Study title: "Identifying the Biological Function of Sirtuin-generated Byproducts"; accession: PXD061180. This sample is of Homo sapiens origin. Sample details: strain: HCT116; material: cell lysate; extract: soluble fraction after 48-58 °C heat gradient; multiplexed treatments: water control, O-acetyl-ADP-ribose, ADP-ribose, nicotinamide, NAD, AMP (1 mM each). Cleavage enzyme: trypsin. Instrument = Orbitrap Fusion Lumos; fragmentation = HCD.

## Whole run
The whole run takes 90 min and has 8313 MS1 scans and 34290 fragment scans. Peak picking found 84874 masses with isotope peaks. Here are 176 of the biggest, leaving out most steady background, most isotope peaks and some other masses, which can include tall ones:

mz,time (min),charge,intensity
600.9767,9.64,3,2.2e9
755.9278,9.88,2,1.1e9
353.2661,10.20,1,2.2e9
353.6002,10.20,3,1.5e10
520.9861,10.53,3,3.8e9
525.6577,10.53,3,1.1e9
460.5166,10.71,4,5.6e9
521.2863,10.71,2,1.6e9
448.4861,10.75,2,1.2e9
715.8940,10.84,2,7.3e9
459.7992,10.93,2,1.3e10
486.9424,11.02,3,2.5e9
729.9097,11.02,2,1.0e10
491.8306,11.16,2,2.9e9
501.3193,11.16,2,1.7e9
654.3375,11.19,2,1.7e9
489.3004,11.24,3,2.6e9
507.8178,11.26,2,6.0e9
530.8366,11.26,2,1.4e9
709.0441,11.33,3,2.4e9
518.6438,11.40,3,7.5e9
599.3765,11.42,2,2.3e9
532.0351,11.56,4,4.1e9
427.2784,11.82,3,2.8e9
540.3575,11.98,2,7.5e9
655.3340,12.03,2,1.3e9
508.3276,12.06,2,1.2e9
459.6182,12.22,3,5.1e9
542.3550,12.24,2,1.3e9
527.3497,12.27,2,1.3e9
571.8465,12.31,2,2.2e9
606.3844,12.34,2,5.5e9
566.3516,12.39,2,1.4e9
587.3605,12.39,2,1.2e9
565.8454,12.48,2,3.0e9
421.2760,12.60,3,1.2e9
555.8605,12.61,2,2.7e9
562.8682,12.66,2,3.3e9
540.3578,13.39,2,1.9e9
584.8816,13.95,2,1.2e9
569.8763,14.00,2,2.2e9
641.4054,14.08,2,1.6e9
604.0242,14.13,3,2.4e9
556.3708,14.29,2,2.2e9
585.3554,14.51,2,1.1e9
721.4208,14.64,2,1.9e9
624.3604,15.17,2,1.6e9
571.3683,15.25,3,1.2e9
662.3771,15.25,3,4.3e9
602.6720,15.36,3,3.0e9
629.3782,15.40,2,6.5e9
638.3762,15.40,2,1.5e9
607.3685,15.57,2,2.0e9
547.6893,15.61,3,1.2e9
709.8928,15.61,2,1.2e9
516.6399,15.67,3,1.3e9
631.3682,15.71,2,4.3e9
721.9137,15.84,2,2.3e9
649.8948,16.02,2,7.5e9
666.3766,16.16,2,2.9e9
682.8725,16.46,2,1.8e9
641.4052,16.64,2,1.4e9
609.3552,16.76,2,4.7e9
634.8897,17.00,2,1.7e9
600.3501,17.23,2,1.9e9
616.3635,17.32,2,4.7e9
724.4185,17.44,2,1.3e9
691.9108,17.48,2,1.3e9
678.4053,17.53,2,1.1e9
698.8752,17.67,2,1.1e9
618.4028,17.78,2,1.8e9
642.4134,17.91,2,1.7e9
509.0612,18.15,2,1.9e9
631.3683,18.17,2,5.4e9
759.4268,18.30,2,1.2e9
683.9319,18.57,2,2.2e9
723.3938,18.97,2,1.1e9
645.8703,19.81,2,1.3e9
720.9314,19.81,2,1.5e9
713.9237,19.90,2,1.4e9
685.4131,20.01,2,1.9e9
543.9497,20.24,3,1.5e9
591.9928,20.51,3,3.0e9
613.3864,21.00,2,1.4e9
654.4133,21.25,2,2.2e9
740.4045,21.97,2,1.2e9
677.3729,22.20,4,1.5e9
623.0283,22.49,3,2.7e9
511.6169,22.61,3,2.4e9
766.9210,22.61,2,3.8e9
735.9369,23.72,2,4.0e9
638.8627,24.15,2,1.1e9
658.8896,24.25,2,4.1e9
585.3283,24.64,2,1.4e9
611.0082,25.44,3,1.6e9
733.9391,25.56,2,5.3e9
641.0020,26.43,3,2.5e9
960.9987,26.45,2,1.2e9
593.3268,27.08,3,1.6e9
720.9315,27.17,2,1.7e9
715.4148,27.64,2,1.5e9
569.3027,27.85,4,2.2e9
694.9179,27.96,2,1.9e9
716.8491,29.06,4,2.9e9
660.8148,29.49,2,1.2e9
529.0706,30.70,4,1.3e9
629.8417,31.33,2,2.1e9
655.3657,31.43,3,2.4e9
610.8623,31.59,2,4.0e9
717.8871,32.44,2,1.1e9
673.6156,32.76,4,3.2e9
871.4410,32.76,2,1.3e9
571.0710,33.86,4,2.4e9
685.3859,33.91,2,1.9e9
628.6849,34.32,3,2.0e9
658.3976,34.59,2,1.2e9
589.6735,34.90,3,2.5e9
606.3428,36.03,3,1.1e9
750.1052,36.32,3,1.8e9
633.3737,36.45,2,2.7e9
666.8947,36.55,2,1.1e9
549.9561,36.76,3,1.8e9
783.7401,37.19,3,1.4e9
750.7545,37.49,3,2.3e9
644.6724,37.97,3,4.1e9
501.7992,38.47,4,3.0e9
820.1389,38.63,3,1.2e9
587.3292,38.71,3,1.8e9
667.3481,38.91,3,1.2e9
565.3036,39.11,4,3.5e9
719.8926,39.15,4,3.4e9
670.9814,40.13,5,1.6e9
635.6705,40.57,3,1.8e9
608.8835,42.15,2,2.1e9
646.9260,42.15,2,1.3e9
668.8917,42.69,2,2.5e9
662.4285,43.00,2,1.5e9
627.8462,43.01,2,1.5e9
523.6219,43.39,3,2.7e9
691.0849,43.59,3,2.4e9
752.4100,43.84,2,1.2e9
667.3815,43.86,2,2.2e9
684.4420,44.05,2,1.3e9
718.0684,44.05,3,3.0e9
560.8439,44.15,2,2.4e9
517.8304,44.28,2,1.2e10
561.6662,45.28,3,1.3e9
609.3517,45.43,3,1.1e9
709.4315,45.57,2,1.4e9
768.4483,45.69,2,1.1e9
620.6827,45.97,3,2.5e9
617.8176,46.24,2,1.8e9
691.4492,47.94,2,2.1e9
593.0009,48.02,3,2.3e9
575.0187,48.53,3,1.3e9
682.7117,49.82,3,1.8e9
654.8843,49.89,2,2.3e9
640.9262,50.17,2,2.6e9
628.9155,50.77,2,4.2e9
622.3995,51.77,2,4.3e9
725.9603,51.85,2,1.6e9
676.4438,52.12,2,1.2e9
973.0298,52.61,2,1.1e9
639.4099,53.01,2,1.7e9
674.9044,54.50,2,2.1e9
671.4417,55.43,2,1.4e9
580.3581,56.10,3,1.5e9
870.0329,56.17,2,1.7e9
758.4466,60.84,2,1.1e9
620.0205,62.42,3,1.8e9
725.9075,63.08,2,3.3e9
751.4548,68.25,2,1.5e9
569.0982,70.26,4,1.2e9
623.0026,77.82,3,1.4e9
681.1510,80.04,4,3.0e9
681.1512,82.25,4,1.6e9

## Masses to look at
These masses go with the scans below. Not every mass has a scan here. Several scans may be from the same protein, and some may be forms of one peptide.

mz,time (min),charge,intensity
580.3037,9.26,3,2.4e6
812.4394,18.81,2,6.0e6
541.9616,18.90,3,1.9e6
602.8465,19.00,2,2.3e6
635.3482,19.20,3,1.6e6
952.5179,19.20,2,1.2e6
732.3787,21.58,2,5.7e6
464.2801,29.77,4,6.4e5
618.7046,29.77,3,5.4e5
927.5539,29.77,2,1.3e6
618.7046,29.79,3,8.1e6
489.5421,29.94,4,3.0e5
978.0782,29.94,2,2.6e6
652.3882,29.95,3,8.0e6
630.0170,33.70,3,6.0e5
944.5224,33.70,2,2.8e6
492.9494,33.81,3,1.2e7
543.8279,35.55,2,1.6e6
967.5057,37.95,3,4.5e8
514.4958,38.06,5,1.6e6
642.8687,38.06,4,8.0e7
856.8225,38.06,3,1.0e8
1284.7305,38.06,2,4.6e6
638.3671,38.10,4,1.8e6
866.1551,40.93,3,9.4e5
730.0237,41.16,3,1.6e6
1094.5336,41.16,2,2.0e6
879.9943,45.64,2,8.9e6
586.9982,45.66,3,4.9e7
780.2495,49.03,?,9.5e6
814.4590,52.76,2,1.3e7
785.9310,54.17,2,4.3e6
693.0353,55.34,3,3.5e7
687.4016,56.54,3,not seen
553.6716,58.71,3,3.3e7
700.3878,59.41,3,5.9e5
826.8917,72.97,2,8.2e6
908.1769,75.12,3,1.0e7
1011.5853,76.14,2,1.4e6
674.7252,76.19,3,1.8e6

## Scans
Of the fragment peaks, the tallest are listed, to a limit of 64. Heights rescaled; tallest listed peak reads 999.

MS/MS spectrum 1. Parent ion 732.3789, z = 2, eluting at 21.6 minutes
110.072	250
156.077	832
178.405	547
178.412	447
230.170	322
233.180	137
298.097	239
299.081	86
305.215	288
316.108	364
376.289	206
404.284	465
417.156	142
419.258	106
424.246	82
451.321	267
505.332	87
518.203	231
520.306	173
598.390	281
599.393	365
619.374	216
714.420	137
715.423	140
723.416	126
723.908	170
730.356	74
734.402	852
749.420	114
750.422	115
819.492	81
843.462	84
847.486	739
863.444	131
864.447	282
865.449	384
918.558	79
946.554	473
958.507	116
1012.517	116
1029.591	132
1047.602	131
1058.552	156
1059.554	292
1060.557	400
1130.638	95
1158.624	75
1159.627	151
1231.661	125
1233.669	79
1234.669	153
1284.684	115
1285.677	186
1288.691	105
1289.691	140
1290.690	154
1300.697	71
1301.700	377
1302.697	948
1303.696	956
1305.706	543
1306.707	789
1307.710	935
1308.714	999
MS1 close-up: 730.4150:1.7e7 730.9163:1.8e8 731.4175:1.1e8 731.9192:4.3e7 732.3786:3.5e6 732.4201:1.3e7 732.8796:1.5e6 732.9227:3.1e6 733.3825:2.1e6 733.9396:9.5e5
Call: (tmtpro)-NTVDLVTTC(cam)H
Conf.: confident
From: Serine/threonine-protein phosphatase 6 regulatory subunit 3 (PPP6R3, Q5H9R7)
What each peak is: 156.077: y1, 316.108: y2, 417.156: y3, 518.203: y4, 730.356: y6, 419.258: b1, 520.306: b2, 619.374: b3, 734.402: b4, 847.486: b5, 946.554: b6, 1047.602: b7, 298.097: y2-H2O, 1029.591: b7-H2O, 1130.638: b8-H2O, 819.492: a5, 918.558: a6, 110.072: Imm-H, 305.215: cleaved tag

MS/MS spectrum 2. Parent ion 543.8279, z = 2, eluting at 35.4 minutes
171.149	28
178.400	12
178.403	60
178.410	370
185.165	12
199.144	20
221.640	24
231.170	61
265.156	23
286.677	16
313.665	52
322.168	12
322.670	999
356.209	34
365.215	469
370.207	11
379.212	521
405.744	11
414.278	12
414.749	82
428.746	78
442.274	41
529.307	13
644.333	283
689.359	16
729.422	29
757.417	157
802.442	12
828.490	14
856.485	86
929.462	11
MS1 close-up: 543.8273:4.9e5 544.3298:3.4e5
Call: (tmtpro)-HSDIVVL
Conf.: possible
Also possible: (tmtpro)-HSDIVVI (possible)
From: E3 ubiquitin-protein ligase RFWD3 (RFWD3, Q6PCD5) (or a close relative)
What each peak is (first sequence): 231.170: y2, 442.274: b1, 529.307: b2, 644.333: b3, 757.417: b4, 379.212: b4^2+, 856.485: b5, 428.746: b5^2+, 370.207: b4-H2O^2+, 414.278: a1, 729.422: a4, 828.490: a5

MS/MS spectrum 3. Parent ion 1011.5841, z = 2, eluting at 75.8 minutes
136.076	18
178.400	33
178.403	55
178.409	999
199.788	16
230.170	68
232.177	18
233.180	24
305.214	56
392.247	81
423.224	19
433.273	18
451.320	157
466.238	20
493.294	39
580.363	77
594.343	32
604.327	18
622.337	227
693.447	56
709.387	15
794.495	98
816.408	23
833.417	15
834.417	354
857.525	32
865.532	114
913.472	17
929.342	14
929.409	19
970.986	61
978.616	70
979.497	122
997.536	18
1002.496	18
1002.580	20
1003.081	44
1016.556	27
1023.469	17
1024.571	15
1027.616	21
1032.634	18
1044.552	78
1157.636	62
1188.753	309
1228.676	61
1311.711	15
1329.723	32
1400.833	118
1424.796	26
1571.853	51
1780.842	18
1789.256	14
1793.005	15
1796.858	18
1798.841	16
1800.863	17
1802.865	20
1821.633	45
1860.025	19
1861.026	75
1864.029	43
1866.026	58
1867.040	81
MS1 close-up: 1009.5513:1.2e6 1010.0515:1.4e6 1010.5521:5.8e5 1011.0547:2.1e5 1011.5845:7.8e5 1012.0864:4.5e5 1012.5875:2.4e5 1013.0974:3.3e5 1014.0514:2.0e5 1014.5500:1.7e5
Call: (tmtpro)-STEPDPLLATLEK(tmtpro)
Conf.: confident
From: Serine/threonine-protein phosphatase 6 regulatory subunit 3 (PPP6R3, Q5H9R7)
What each peak is: 451.320: y1, 580.363: y2, 693.447: y3, 794.495: y4, 865.532: y5, 978.616: y6, 1188.753: y8, 1400.833: y10, 392.247: b1, 493.294: b2, 622.337: b3, 834.417: b5, 1044.552: b7, 1157.636: b8, 1228.676: b9, 1329.723: b10, 1571.853: b12, 604.327: b3-H2O, 816.408: b5-H2O, 1311.711: b10-H2O, 1424.796: b11-H2O, 594.343: a3, 1016.556: a7, 1002.580: p-H2O^2+, 1003.081: p-NH3^2+, 423.224: int PDPL, 305.214: cleaved tag

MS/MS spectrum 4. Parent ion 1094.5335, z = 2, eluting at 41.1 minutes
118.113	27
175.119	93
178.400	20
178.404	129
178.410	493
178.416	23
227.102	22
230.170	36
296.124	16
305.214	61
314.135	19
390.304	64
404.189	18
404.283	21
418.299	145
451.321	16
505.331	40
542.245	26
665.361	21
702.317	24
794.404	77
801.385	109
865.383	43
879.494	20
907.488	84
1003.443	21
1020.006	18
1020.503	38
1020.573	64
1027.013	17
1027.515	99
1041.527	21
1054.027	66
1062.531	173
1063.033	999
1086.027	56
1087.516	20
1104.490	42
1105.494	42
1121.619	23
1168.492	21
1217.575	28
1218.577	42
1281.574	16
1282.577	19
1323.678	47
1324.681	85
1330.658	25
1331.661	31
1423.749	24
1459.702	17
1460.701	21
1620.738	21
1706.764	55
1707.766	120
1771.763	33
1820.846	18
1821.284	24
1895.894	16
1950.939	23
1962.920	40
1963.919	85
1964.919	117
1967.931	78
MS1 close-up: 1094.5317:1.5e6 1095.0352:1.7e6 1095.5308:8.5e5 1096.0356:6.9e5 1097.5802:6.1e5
Call: (tmtpro)-ISC(cam)ELLTSDVSQM(ox)NDR
Conf.: confident
From: Serine/threonine-protein phosphatase 6 regulatory subunit 3 (PPP6R3, Q5H9R7)
What each peak is: 175.119: y1, 404.189: y3, 865.383: y7, 1168.492: y10, 1281.574: y11, 418.299: b1, 505.331: b2, 665.361: b3, 794.404: b4, 907.488: b5, 1020.573: b6, 1121.619: b7, 1323.678: b9, 702.317: y6-CH4SO, 801.385: y7-CH4SO, 1003.443: y9-CH4SO, 1104.490: y10-CH4SO, 1217.575: y11-CH4SO, 1330.658: y12-CH4SO, 1459.702: y13-CH4SO, 1706.764: y15-CH4SO, 390.304: a1, 879.494: a5, 1062.531: p-CH4SO^2+, 1086.027: p-NH3^2+, 305.214: cleaved tag, 1105.494: y10-CH4SO isotope, 1218.577: y11-CH4SO isotope, 1282.577: y11 isotope, 1331.661: y12-CH4SO isotope, 1460.701: y13-CH4SO isotope

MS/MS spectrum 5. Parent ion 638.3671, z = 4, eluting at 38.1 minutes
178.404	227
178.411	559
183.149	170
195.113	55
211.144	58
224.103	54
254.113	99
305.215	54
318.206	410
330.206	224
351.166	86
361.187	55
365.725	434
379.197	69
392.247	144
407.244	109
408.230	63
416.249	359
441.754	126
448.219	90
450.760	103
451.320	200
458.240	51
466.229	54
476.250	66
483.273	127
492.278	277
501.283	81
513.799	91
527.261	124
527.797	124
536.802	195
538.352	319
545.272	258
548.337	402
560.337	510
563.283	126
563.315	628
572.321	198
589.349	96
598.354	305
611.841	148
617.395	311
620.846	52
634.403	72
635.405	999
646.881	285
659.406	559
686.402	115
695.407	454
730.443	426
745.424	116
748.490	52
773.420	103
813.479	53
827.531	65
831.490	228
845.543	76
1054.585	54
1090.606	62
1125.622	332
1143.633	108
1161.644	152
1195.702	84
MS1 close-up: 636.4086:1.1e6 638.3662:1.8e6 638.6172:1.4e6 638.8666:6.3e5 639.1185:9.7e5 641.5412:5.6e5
Call: no confident match

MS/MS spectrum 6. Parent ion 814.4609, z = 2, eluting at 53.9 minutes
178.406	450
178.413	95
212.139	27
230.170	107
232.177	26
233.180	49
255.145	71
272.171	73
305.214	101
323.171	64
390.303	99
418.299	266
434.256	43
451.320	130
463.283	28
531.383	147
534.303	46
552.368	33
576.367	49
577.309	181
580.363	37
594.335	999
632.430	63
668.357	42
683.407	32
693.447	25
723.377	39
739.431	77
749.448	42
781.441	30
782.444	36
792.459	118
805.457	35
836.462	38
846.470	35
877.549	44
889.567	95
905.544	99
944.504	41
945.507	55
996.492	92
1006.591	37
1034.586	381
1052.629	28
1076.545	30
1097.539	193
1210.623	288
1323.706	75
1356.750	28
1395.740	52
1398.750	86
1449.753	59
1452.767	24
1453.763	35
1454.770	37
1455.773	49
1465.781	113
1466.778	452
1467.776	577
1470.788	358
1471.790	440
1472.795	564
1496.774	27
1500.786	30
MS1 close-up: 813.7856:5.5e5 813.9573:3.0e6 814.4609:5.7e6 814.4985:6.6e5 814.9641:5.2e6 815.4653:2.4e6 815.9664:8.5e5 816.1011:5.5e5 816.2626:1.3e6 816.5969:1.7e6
Call: (tmtpro)-LLTC(cam)IEPPQPR
Conf.: confident
From: Serine/threonine-protein phosphatase 6 regulatory subunit 3 (PPP6R3, Q5H9R7)
What each peak is: 272.171: y2, 594.335: y5, 723.377: y6, 836.462: y7, 996.492: y8, 1097.539: y9, 1210.623: y10, 418.299: b1, 531.383: b2, 632.430: b3, 792.459: b4, 905.544: b5, 1034.586: b6, 1356.750: b9, 255.145: y2-NH3, 577.309: y5-NH3, 390.303: a1, 877.549: a5, 1006.591: a6, 805.457: p-H2O^2+, 323.171: int PPQ, 305.214: cleaved tag

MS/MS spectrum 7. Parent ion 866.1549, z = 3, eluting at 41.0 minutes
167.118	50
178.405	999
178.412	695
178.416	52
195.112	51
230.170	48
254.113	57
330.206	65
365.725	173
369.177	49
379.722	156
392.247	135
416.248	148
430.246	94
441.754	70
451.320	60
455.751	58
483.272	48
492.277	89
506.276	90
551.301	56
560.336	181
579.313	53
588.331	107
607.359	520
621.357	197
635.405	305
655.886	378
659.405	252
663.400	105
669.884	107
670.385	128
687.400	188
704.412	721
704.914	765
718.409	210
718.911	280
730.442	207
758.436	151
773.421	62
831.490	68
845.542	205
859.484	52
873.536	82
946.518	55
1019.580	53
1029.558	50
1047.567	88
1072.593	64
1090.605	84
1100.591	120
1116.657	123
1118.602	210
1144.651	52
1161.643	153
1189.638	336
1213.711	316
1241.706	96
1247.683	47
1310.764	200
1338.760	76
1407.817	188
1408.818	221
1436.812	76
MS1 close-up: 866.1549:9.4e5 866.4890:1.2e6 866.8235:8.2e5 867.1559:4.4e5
Call: (tmtpro)-SPAVATS(fo)TAAPPPPSSPLPSK(tmtpro)
Conf.: possible
Also possible: (tmtpro)-SPAVAT(fo)STAAPPPPSSPLPSK(tmtpro) (unlikely)
From: Ubiquitin-associated protein 2-like (UBAP2L, Q14157)
What each peak is (first sequence): 451.320: y1, 635.405: y3, 845.542: y5, 1116.657: y8, 1213.711: y9, 607.359: y9^2+, 1310.764: y10, 655.886: y10^2+, 1407.817: y11, 704.412: y11^2+, 392.247: b1, 560.336: b3, 659.405: b4, 730.442: b5, 831.490: b6, 946.518: b7, 1047.567: b8, 1118.602: b9, 1189.638: b10, 1029.558: b8-H2O, 1100.591: b9-H2O, 1090.605: a9, 1161.643: a10, 167.118: int PP-CO, 195.112: int PP, 369.177: int PPSS, 579.313: int PPSSPL, 704.914: y11^2+ isotope, 1408.818: y11 isotope

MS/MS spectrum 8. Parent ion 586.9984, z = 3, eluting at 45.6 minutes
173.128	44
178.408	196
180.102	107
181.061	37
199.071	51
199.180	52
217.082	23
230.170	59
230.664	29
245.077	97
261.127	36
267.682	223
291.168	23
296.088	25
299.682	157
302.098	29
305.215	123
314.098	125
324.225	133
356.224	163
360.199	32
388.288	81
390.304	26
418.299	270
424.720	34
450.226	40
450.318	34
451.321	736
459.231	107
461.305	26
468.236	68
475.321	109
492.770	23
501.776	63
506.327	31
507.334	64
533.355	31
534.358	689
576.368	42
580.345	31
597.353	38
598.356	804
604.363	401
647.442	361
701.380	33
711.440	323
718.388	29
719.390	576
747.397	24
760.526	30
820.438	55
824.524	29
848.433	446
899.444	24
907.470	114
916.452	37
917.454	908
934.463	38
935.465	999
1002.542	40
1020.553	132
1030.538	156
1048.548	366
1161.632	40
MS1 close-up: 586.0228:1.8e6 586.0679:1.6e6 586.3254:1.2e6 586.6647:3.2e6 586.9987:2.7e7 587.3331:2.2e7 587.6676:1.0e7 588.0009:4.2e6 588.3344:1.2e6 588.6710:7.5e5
Call: (tmtpro)-LGEDESLLM(ox)K(tmtpro)
Conf.: confident
From: Serine/threonine-protein phosphatase 6 regulatory subunit 3 (PPP6R3, Q5H9R7)
What each peak is: 451.321: y1, 598.356: y2, 299.682: y2^2+, 711.440: y3, 356.224: y3^2+, 824.524: y4, 418.299: b1, 475.321: b2, 604.363: b3, 719.390: b4, 848.433: b5, 935.465: b6, 1048.548: b7, 1161.632: b8, 534.358: y2-CH4SO, 580.345: y2-H2O, 267.682: y2-CH4SO^2+, 291.168: y2-NH3^2+, 647.442: y3-CH4SO, 324.225: y3-CH4SO^2+, 760.526: y4-CH4SO, 701.380: b4-H2O, 917.454: b6-H2O, 1030.538: b7-H2O, 390.304: a1, 576.368: a3, 820.438: a5, 907.470: a6, 1020.553: a7, 199.071: int ES-H2O, 217.082: int ES, 245.077: int ED, 261.127: int LM(ox), 302.098: int GED, 305.215: cleaved tag

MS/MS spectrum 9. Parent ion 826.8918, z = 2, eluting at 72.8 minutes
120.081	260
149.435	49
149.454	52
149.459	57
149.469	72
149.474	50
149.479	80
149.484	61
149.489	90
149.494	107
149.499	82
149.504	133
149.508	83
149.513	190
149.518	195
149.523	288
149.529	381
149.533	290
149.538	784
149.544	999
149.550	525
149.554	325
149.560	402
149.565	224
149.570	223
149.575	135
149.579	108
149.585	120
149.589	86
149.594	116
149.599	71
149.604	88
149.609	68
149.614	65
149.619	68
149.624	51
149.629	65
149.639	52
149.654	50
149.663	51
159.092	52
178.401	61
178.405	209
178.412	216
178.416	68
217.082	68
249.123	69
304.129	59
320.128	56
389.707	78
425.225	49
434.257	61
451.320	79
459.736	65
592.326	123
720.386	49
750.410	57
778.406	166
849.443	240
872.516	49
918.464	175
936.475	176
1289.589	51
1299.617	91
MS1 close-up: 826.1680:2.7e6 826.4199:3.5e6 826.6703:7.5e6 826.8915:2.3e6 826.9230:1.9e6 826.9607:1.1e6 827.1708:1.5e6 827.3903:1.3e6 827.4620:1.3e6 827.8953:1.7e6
Call: (tmtpro)-ETGWASFSEFTS
Conf.: likely
From: Serine/threonine-protein phosphatase 6 regulatory subunit 3 (PPP6R3, Q5H9R7), if the peptide is right
What each peak is: 434.257: b1, 592.326: b3, 778.406: b4, 849.443: b5, 936.475: b6, 1299.617: b9, 918.464: b6-H2O, 750.410: a4, 120.081: Imm-F, 159.092: Imm-W

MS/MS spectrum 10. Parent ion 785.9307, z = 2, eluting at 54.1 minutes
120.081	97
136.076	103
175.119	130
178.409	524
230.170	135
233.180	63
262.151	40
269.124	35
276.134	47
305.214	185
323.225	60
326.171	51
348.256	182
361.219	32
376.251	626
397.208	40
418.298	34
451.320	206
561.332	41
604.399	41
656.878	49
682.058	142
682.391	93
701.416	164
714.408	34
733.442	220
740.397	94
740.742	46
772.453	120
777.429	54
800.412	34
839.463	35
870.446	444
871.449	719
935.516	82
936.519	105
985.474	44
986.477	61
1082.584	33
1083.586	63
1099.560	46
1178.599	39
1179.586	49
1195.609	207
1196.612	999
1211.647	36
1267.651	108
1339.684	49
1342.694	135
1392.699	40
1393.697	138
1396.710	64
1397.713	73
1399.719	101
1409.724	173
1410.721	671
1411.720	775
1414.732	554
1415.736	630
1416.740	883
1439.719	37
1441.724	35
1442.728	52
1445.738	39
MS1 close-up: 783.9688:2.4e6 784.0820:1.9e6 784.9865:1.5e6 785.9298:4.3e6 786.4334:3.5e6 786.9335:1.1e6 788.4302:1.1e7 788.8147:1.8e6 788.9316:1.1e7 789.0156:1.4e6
Call: (tmtpro)-APLDAYFQVSR
Conf.: confident
From: E3 ubiquitin-protein ligase RFWD3 (RFWD3, Q6PCD5)
What each peak is: 175.119: y1, 262.151: y2, 361.219: y3, 870.446: y7, 985.474: y8, 1195.609: y10, 376.251: b1, 701.416: b4, 772.453: b5, 935.516: b6, 1082.584: b7, 348.256: a1, 326.171: int PLD, 397.208: int PLDA, 120.081: Imm-F, 136.076: Imm-Y, 305.214: cleaved tag

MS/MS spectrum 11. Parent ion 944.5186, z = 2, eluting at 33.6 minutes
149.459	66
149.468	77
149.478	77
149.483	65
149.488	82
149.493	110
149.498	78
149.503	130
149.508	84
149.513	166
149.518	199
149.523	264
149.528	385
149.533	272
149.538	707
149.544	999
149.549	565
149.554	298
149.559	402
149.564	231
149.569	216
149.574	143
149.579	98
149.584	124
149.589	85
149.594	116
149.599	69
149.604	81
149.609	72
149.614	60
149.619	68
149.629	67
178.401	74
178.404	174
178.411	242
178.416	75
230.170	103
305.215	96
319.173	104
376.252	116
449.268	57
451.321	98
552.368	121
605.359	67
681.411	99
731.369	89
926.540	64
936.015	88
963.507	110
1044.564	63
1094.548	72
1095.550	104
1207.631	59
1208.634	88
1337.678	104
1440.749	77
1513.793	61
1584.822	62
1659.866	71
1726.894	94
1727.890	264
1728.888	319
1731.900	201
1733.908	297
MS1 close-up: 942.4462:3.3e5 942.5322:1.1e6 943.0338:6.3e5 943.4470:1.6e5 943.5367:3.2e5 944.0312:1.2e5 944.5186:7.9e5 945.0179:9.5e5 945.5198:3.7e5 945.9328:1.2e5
Call: (tmtpro)-ATGASAAEMIETK(tmtpro)
Conf.: probable
From: Ankyrin repeat and SAM domain-containing protein 1A (ANKS1A, Q92625)
What each peak is: 451.321: y1, 552.368: y2, 681.411: y3, 376.252: b1, 605.359: b4, 963.507: b8, 1094.548: b9, 1207.631: b10, 936.015: p-NH3^2+, 305.215: cleaved tag, 1208.634: b10 isotope

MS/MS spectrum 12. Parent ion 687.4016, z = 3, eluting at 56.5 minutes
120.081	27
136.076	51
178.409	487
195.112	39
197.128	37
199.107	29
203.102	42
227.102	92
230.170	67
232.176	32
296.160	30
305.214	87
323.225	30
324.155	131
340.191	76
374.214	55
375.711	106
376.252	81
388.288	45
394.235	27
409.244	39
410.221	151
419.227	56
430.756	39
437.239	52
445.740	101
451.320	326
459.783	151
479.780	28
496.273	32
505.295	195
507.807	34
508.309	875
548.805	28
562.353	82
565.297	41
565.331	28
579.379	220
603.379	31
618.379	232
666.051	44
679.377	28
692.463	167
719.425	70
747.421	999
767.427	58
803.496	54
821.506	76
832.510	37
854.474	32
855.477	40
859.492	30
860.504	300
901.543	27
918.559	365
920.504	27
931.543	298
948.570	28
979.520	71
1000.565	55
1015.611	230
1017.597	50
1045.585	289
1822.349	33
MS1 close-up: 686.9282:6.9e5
Call: (tmtpro)-AELEIANPPELQK(tmtpro)
Conf.: confident
From: Lysine-specific demethylase 3A (KDM3A, Q9Y4C1)
What each peak is: 451.320: y1, 579.379: y2, 692.463: y3, 821.506: y4, 918.559: y5, 459.783: y5^2+, 1015.611: y6, 508.309: y6^2+, 565.331: y7^2+, 376.252: b1, 505.295: b2, 618.379: b3, 747.421: b4, 860.504: b5, 931.543: b6, 1045.585: b7, 562.353: y2-NH3, 803.496: y4-H2O, 719.425: a4, 832.510: a5, 1017.597: a7, 195.112: int PP, 199.107: int PE-CO, 227.102: int PE, 324.155: int PPE, 437.239: int PPEL, 565.297: int PPELQ, 305.214: cleaved tag

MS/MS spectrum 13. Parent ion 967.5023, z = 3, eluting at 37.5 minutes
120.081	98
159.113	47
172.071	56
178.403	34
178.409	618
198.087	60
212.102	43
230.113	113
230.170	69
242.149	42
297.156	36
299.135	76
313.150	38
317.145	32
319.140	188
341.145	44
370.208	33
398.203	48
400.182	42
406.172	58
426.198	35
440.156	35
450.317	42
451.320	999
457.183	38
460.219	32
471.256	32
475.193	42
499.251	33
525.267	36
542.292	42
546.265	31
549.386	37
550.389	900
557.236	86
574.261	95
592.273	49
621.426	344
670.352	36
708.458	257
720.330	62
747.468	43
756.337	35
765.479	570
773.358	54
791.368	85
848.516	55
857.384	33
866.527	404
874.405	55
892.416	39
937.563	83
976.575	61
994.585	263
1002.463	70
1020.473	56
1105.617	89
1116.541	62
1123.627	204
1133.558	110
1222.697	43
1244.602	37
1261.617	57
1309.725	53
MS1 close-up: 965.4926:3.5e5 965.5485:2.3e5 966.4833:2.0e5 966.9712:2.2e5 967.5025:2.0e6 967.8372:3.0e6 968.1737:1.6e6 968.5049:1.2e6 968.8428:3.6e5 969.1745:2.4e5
Call: NGFSSVQATQLQTTQSVEGATGSAVK(tmtpro)
Conf.: confident
From: Ubiquitin-associated protein 2-like (UBAP2L, Q14157)
What each peak is: 451.320: y1, 550.389: y2, 621.426: y3, 708.458: y4, 765.479: y5, 866.527: y6, 937.563: y7, 994.585: y8, 1123.627: y9, 1222.697: y10, 1309.725: y11, 172.071: b2, 319.140: b3, 406.172: b4, 592.273: b6, 720.330: b7, 791.368: b8, 892.416: b9, 1020.473: b10, 1133.558: b11, 1261.617: b12, 747.468: y5-H2O, 848.516: y6-H2O, 976.575: y8-H2O, 1105.617: y9-H2O, 475.193: b5-H2O, 574.261: b6-H2O, 773.358: b8-H2O, 874.405: b9-H2O, 1002.463: b10-H2O, 1116.541: b11-NH3, 212.102: int TQ-H2O, 230.113: int TQ, 242.149: int QL, 299.135: int TQS-H2O, 317.145: int TQS, 370.208: int QLQ, 471.256: int TQLQ, 120.081: Imm-F

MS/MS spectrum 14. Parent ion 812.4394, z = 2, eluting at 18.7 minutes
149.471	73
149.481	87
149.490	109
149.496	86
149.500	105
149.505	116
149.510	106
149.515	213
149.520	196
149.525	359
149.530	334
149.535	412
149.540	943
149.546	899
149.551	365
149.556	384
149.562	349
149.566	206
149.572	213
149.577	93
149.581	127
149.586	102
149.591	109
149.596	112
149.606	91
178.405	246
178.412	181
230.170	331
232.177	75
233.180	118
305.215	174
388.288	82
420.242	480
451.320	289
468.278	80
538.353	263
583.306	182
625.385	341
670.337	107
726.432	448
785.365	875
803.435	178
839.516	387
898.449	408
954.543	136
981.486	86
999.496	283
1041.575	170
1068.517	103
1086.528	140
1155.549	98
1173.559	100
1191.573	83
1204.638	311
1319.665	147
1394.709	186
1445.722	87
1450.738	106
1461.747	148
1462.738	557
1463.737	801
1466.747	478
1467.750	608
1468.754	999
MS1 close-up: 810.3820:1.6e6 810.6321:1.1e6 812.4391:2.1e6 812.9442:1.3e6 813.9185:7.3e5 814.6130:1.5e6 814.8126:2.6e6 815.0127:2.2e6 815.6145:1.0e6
Call: (tmtpro)-DYSDITSSK(tmtpro)
Conf.: confident
From: Transcription initiation factor IIE subunit beta (GTF2E2, P29084)
What each peak is: 451.320: y1, 538.353: y2, 625.385: y3, 726.432: y4, 839.516: y5, 954.543: y6, 1041.575: y7, 1204.638: y8, 420.242: b1, 583.306: b2, 670.337: b3, 785.365: b4, 898.449: b5, 999.496: b6, 1086.528: b7, 1173.559: b8, 981.486: b6-H2O, 1068.517: b7-H2O, 1155.549: b8-H2O, 803.435: p-H2O^2+, 305.215: cleaved tag

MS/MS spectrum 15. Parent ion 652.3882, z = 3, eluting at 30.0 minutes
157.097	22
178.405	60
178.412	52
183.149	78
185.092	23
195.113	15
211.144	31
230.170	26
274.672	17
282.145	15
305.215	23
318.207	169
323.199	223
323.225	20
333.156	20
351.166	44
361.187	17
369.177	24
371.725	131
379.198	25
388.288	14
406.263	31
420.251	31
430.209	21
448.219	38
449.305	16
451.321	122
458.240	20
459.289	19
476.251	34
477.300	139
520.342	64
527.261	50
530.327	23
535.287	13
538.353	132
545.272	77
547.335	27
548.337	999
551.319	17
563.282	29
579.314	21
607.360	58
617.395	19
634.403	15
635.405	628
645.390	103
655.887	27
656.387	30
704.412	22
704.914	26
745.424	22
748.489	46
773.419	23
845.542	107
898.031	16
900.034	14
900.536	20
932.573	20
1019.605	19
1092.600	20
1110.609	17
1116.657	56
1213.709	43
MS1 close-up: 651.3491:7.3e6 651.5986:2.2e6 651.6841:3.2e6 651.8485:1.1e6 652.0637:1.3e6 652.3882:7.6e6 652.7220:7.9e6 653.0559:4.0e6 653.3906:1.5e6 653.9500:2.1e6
Call: (tmtpro)-TAAPPPPSSPLPSK(tmtpro)
Conf.: confident
From: Ubiquitin-associated protein 2-like (UBAP2L, Q14157)
What each peak is: 451.321: y1, 538.353: y2, 635.405: y3, 318.207: y3^2+, 748.489: y4, 845.542: y5, 932.573: y6, 1019.605: y7, 1116.657: y8, 1213.709: y9, 607.360: y9^2+, 655.887: y10^2+, 704.412: y11^2+, 406.263: b1, 477.300: b2, 548.337: b3, 645.390: b4, 1110.609: b9, 617.395: y3-H2O, 459.289: b2-H2O, 530.327: b3-H2O, 1092.600: b9-H2O, 449.305: a2, 520.342: a3, 157.097: int PS-CO, 183.149: int PL-CO, 185.092: int PS, 195.113: int PP, 211.144: int PL, 282.145: int PPS, 369.177: int PPSS, 379.198: int PPPS, 476.251: int PPPPS, 563.282: int PPPPSS, 579.314: int PPSSPL, 305.215: cleaved tag, 656.387: y10^2+ isotope, 704.914: y11^2+ isotope

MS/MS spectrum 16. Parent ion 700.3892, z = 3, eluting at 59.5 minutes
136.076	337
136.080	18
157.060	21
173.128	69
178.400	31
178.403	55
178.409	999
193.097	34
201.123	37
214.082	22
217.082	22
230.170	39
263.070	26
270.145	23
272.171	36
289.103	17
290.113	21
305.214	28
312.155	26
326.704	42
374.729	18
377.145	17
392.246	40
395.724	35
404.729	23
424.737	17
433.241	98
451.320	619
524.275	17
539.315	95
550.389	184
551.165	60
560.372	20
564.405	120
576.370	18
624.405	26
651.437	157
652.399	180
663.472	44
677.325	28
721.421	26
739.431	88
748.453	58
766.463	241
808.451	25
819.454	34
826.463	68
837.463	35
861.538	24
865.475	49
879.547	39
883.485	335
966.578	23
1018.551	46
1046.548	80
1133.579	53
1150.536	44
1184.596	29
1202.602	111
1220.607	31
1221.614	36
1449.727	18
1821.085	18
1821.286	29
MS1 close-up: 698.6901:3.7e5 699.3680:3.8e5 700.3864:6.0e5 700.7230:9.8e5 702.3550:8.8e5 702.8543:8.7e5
Call: (tmtpro)-SFLSSGYSSIDTVK(tmtpro)
Conf.: confident
From: Ankyrin repeat and SAM domain-containing protein 1A (ANKS1A, Q92625)
What each peak is: 451.320: y1, 550.389: y2, 651.437: y3, 766.463: y4, 879.547: y5, 966.578: y6, 392.246: b1, 539.315: b2, 652.399: b3, 739.431: b4, 826.463: b5, 883.485: b6, 1046.548: b7, 1133.579: b8, 1220.607: b9, 748.453: y4-H2O, 374.729: y4-H2O^2+, 861.538: y5-H2O, 721.421: b4-H2O, 808.451: b5-H2O, 865.475: b6-H2O, 1202.602: b9-H2O, 624.405: a3, 1018.551: a7, 173.128: int LS-CO, 201.123: int LS, 217.082: int DT, 136.076: Imm-Y, 305.214: cleaved tag, 1221.614: b9 isotope

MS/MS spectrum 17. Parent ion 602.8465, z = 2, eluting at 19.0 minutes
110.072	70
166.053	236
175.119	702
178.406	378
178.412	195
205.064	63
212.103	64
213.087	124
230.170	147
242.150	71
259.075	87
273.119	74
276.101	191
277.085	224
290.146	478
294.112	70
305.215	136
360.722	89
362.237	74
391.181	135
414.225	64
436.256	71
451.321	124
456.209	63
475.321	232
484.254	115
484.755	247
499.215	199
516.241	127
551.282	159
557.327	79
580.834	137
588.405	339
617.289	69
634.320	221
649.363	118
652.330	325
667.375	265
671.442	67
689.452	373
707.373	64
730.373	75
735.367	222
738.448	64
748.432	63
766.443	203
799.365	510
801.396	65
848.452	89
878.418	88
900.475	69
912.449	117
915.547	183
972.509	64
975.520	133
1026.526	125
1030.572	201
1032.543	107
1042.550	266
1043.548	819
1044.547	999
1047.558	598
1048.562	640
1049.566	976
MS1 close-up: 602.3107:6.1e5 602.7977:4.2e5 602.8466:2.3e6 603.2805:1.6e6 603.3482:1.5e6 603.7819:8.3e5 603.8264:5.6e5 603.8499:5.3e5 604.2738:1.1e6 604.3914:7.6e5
Call: (tmtpro)-GLITPEDR
Conf.: confident
From: Lysine-specific demethylase 3A (KDM3A, Q9Y4C1)
What each peak is: 175.119: y1, 290.146: y2, 516.241: y4, 617.289: y5, 730.373: y6, 362.237: b1, 475.321: b2, 588.405: b3, 689.452: b4, 915.547: b6, 1030.572: b7, 273.119: y2-NH3, 499.215: y4-NH3, 671.442: b4-H2O, 305.215: cleaved tag

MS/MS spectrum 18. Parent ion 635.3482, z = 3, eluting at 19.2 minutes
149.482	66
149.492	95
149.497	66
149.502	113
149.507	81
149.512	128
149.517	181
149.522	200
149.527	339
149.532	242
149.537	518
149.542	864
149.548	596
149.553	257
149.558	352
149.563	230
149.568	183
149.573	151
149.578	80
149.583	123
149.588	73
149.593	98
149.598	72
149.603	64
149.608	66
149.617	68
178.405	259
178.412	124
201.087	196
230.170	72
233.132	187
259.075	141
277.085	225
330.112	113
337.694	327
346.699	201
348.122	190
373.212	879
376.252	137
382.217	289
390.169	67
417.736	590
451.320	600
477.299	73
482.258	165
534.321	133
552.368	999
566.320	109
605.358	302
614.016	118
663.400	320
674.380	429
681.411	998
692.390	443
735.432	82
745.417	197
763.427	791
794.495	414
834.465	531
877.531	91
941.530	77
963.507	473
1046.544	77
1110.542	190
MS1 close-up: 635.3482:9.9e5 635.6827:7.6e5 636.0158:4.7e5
Against scan 11, this peptide measures about 16.00 Da heavier. Shared peaks include scan 11's b1, b4, b8, y1, y2 and y3. Moved by the same mass: scan 11's b9 to 1110.542.
Call: (tmtpro)-ATGASAAEM(ox)IETK(tmtpro)
Conf.: confident
From: Ankyrin repeat and SAM domain-containing protein 1A (ANKS1A, Q92625)
What each peak is: 451.320: y1, 552.368: y2, 681.411: y3, 794.495: y4, 941.530: y5, 376.252: b1, 477.299: b2, 534.321: b3, 605.358: b4, 692.390: b5, 763.427: b6, 834.465: b7, 963.507: b8, 1110.542: b9, 663.400: y3-H2O, 877.531: y5-CH4SO, 674.380: b5-H2O, 745.417: b6-H2O, 1046.544: b9-CH4SO, 735.432: a6, 614.016: p-CH4SO^3+, 201.087: int AE, 259.075: int EM(ox)-H2O, 277.085: int EM(ox), 330.112: int AEM(ox)-H2O, 348.122: int AEM(ox), 390.169: int EM(ox)I

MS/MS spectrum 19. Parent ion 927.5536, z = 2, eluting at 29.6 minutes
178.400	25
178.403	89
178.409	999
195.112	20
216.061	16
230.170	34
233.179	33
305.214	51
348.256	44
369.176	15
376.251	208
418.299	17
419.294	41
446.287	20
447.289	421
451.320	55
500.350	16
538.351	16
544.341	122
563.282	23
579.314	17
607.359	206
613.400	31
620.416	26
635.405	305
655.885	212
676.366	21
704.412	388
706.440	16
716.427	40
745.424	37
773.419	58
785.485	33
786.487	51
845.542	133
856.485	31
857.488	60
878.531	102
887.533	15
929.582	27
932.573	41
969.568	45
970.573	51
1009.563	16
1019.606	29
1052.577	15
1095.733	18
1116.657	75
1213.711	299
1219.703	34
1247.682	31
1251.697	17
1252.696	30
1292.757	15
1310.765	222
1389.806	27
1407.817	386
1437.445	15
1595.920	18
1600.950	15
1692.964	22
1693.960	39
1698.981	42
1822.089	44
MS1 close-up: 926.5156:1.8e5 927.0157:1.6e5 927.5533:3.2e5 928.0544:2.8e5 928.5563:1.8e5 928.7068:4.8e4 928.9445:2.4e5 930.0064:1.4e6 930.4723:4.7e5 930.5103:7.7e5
Compared with scan 15, the neutral mass is about 101.05 Da lighter. Shared peaks include that scan's y5, y6, y7, y8, y9, y9^2+, y10^2+ and y11^2+. Shifted by that mass: that scan's b2 to 376.251 (b1 here), b3 to 447.289 (b2 here), b4 to 544.341 (b3 here), b9 to 1009.563 (b8 here).
Call: (tmtpro)-AAPPPPSSPLPSK(tmtpro)
Conf.: confident
From: Ubiquitin-associated protein 2-like (UBAP2L, Q14157)
What each peak is: 451.320: y1, 538.351: y2, 635.405: y3, 845.542: y5, 932.573: y6, 1019.606: y7, 1116.657: y8, 1213.711: y9, 607.359: y9^2+, 1310.765: y10, 655.885: y10^2+, 1407.817: y11, 704.412: y11^2+, 376.251: b1, 447.289: b2, 544.341: b3, 1009.563: b8, 1219.703: b10, 1292.757: y10-H2O, 1389.806: y11-H2O, 348.256: a1, 419.294: a2, 195.112: int PP, 369.176: int PPSS, 563.282: int PPPPSS, 579.314: int PPSSPL, 305.214: cleaved tag

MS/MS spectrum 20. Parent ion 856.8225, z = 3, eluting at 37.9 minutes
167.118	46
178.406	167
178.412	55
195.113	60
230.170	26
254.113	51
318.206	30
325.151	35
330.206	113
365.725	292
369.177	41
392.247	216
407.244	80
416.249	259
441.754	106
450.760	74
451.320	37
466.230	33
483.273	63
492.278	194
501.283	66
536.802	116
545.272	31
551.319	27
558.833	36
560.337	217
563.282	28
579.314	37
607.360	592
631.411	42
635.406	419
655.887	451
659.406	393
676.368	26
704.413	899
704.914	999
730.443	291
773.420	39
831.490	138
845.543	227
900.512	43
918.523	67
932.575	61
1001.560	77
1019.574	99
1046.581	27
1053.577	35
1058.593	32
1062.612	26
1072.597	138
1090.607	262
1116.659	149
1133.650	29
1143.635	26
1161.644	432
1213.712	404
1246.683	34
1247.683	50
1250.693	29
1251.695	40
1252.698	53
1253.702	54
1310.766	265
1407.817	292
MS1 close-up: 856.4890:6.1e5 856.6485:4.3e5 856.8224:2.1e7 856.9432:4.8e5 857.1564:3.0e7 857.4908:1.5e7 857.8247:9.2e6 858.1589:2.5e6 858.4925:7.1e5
Against scan 15, this peptide measures about 613.30 Da heavier. Shared peaks include scan 15's y3^2+, y5, y6, y8, y9, y9^2+, y10^2+ and y11^2+. Moved by the same mass: scan 15's b1 to 1019.574 (b8 here), b2 to 1090.607 (b9 here), b3 to 1161.644 (b10 here).
Call: (tmtpro)-SPAVATSTAAPPPPSSPLPSK(tmtpro)
Conf.: confident
From: Ubiquitin-associated protein 2-like (UBAP2L, Q14157)
What each peak is: 451.320: y1, 635.406: y3, 318.206: y3^2+, 845.543: y5, 932.575: y6, 1116.659: y8, 558.833: y8^2+, 1213.712: y9, 607.360: y9^2+, 1310.766: y10, 655.887: y10^2+, 1407.817: y11, 704.413: y11^2+, 392.247: b1, 560.337: b3, 659.406: b4, 730.443: b5, 831.490: b6, 918.523: b7, 1019.574: b8, 1090.607: b9, 1161.644: b10, 900.512: b7-H2O, 1001.560: b8-H2O, 1072.597: b9-H2O, 1143.635: b10-H2O, 631.411: a4, 1062.612: a9, 1133.650: a10, 167.118: int PP-CO, 195.113: int PP, 369.177: int PPSS, 466.230: int PPPSS, 563.282: int PPPPSS, 579.314: int PPSSPL, 704.914: y11^2+ isotope

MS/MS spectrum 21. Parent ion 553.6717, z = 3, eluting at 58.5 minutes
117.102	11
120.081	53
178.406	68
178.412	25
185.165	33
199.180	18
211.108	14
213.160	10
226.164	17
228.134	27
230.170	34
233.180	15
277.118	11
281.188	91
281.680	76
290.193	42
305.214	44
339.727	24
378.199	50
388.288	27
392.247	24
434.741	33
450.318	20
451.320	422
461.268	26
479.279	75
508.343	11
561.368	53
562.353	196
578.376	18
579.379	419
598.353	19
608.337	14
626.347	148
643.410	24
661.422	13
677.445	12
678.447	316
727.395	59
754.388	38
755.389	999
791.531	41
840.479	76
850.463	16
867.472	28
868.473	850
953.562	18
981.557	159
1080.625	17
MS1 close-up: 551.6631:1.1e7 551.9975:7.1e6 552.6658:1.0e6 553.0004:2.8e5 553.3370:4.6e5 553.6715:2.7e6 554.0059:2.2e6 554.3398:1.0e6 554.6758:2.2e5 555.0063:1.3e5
Call: none found

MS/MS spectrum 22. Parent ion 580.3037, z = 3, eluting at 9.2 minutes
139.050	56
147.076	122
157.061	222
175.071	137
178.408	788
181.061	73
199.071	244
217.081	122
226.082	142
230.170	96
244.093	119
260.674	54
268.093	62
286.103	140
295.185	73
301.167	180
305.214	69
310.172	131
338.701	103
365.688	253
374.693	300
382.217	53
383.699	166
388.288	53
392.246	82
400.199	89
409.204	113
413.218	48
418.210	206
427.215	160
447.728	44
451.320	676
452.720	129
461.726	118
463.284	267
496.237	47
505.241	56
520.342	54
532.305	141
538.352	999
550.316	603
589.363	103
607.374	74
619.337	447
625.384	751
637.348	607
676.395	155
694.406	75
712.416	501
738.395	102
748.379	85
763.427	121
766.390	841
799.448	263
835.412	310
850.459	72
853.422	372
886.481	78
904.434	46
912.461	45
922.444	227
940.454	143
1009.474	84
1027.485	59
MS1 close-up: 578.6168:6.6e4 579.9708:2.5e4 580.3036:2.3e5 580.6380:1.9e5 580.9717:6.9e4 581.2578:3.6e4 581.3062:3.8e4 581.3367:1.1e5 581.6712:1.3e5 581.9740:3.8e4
Call: (tmtpro)-SASSESSSSSSK(tmtpro)
Conf.: confident
From: Transcription initiation factor IIE subunit beta (GTF2E2, P29084)
What each peak is: 451.320: y1, 538.352: y2, 625.384: y3, 712.416: y4, 799.448: y5, 886.481: y6, 392.246: b1, 463.284: b2, 550.316: b3, 637.348: b4, 766.390: b5, 853.422: b6, 940.454: b7, 1027.485: b8, 520.342: y2-H2O, 260.674: y2-H2O^2+, 607.374: y3-H2O, 694.406: y4-H2O, 532.305: b3-H2O, 619.337: b4-H2O, 748.379: b5-H2O, 835.412: b6-H2O, 922.444: b7-H2O, 1009.474: b8-H2O, 738.395: a5, 912.461: a7, 147.076: int SS-CO, 157.061: int SS-H2O, 175.071: int SS, 199.071: int SE-H2O, 217.081: int SE, 305.214: cleaved tag

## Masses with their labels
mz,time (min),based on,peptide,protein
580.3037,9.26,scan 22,(tmtpro)-SASSESSSSSSK(tmtpro),GTF2E2
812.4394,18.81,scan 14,(tmtpro)-DYSDITSSK(tmtpro),GTF2E2
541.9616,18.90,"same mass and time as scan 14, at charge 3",(tmtpro)-DYSDITSSK(tmtpro),GTF2E2
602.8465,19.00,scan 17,(tmtpro)-GLITPEDR,KDM3A
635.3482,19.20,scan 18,(tmtpro)-ATGASAAEM(ox)IETK(tmtpro),ANKS1A
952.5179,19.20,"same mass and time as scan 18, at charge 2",(tmtpro)-ATGASAAEM(ox)IETK(tmtpro),ANKS1A
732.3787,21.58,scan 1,(tmtpro)-NTVDLVTTC(cam)H,PPP6R3
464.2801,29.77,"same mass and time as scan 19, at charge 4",(tmtpro)-AAPPPPSSPLPSK(tmtpro),UBAP2L
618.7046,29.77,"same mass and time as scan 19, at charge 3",(tmtpro)-AAPPPPSSPLPSK(tmtpro),UBAP2L
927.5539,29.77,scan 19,(tmtpro)-AAPPPPSSPLPSK(tmtpro),UBAP2L
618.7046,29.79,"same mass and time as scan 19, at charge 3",(tmtpro)-AAPPPPSSPLPSK(tmtpro),UBAP2L
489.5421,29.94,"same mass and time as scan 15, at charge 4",(tmtpro)-TAAPPPPSSPLPSK(tmtpro),UBAP2L
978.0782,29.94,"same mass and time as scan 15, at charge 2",(tmtpro)-TAAPPPPSSPLPSK(tmtpro),UBAP2L
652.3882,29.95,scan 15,(tmtpro)-TAAPPPPSSPLPSK(tmtpro),UBAP2L
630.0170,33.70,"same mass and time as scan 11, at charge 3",(tmtpro)-ATGASAAEMIETK(tmtpro),ANKS1A
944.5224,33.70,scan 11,(tmtpro)-ATGASAAEMIETK(tmtpro),ANKS1A
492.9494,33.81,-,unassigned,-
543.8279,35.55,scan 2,(tmtpro)-HSDIVVL (I or L uncertain),RFWD3 (or a close relative)
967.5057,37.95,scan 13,NGFSSVQATQLQTTQSVEGATGSAVK(tmtpro),UBAP2L
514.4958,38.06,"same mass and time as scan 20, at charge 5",(tmtpro)-SPAVATSTAAPPPPSSPLPSK(tmtpro),UBAP2L
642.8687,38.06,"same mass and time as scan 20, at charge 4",(tmtpro)-SPAVATSTAAPPPPSSPLPSK(tmtpro),UBAP2L
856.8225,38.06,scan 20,(tmtpro)-SPAVATSTAAPPPPSSPLPSK(tmtpro),UBAP2L
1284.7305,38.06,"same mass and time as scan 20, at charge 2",(tmtpro)-SPAVATSTAAPPPPSSPLPSK(tmtpro),UBAP2L
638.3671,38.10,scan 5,unassigned,-
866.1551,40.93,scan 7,(tmtpro)-SPAVATS(fo)TAAPPPPSSPLPSK(tmtpro) (site uncertain),UBAP2L
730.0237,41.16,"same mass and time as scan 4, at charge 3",(tmtpro)-ISC(cam)ELLTSDVSQM(ox)NDR,PPP6R3
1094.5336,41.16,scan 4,(tmtpro)-ISC(cam)ELLTSDVSQM(ox)NDR,PPP6R3
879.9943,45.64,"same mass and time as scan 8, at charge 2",(tmtpro)-LGEDESLLM(ox)K(tmtpro),PPP6R3
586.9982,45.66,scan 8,(tmtpro)-LGEDESLLM(ox)K(tmtpro),PPP6R3
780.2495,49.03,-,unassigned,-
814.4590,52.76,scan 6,(tmtpro)-LLTC(cam)IEPPQPR,PPP6R3
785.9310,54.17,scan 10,(tmtpro)-APLDAYFQVSR,RFWD3
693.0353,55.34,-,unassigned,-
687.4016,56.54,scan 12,(tmtpro)-AELEIANPPELQK(tmtpro),KDM3A
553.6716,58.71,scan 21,unassigned,-
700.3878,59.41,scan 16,(tmtpro)-SFLSSGYSSIDTVK(tmtpro),ANKS1A
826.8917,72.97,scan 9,(tmtpro)-ETGWASFSEFTS (uncertain),"PPP6R3, if the peptide is right"
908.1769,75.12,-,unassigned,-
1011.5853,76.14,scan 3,(tmtpro)-STEPDPLLATLEK(tmtpro),PPP6R3
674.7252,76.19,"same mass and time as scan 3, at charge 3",(tmtpro)-STEPDPLLATLEK(tmtpro),PPP6R3

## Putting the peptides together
- Scans 1, 3, 4, 6 and 8: 5 peptides of Serine/threonine-protein phosphatase 6 regulatory subunit 3 (PPP6R3, Q5H9R7). These scans cover residues 80-105, 169-179, 232-244 and 511-520 of its 873 residues. Scan 9 may belong here too.
- Scans 2 and 10: 2 peptides of E3 ubiquitin-protein ligase RFWD3 (RFWD3, Q6PCD5). These scans cover residues 176-186 and 336-342 of its 774 residues. 1 of the peptides could also come from a close relative.
- Scans 7, 13, 15, 19 and 20: 4 peptides of Ubiquitin-associated protein 2-like (UBAP2L, Q14157). These scans cover residues 439-459 and 619-644 of its 1087 residues.
- Scans 11, 16 and 18: 2 peptides of Ankyrin repeat and SAM domain-containing protein 1A (ANKS1A, Q92625). These scans cover residues 790-803 and 1073-1085 of its 1134 residues.
- Scans 12 and 17: 2 peptides of Lysine-specific demethylase 3A (KDM3A, Q9Y4C1). These scans cover residues 426-438 and 1105-1112 of its 1321 residues.
- Scans 14 and 22: 2 peptides of Transcription initiation factor IIE subunit beta (GTF2E2, P29084). These scans cover residues 26-37 and 283-291 of its 291 residues.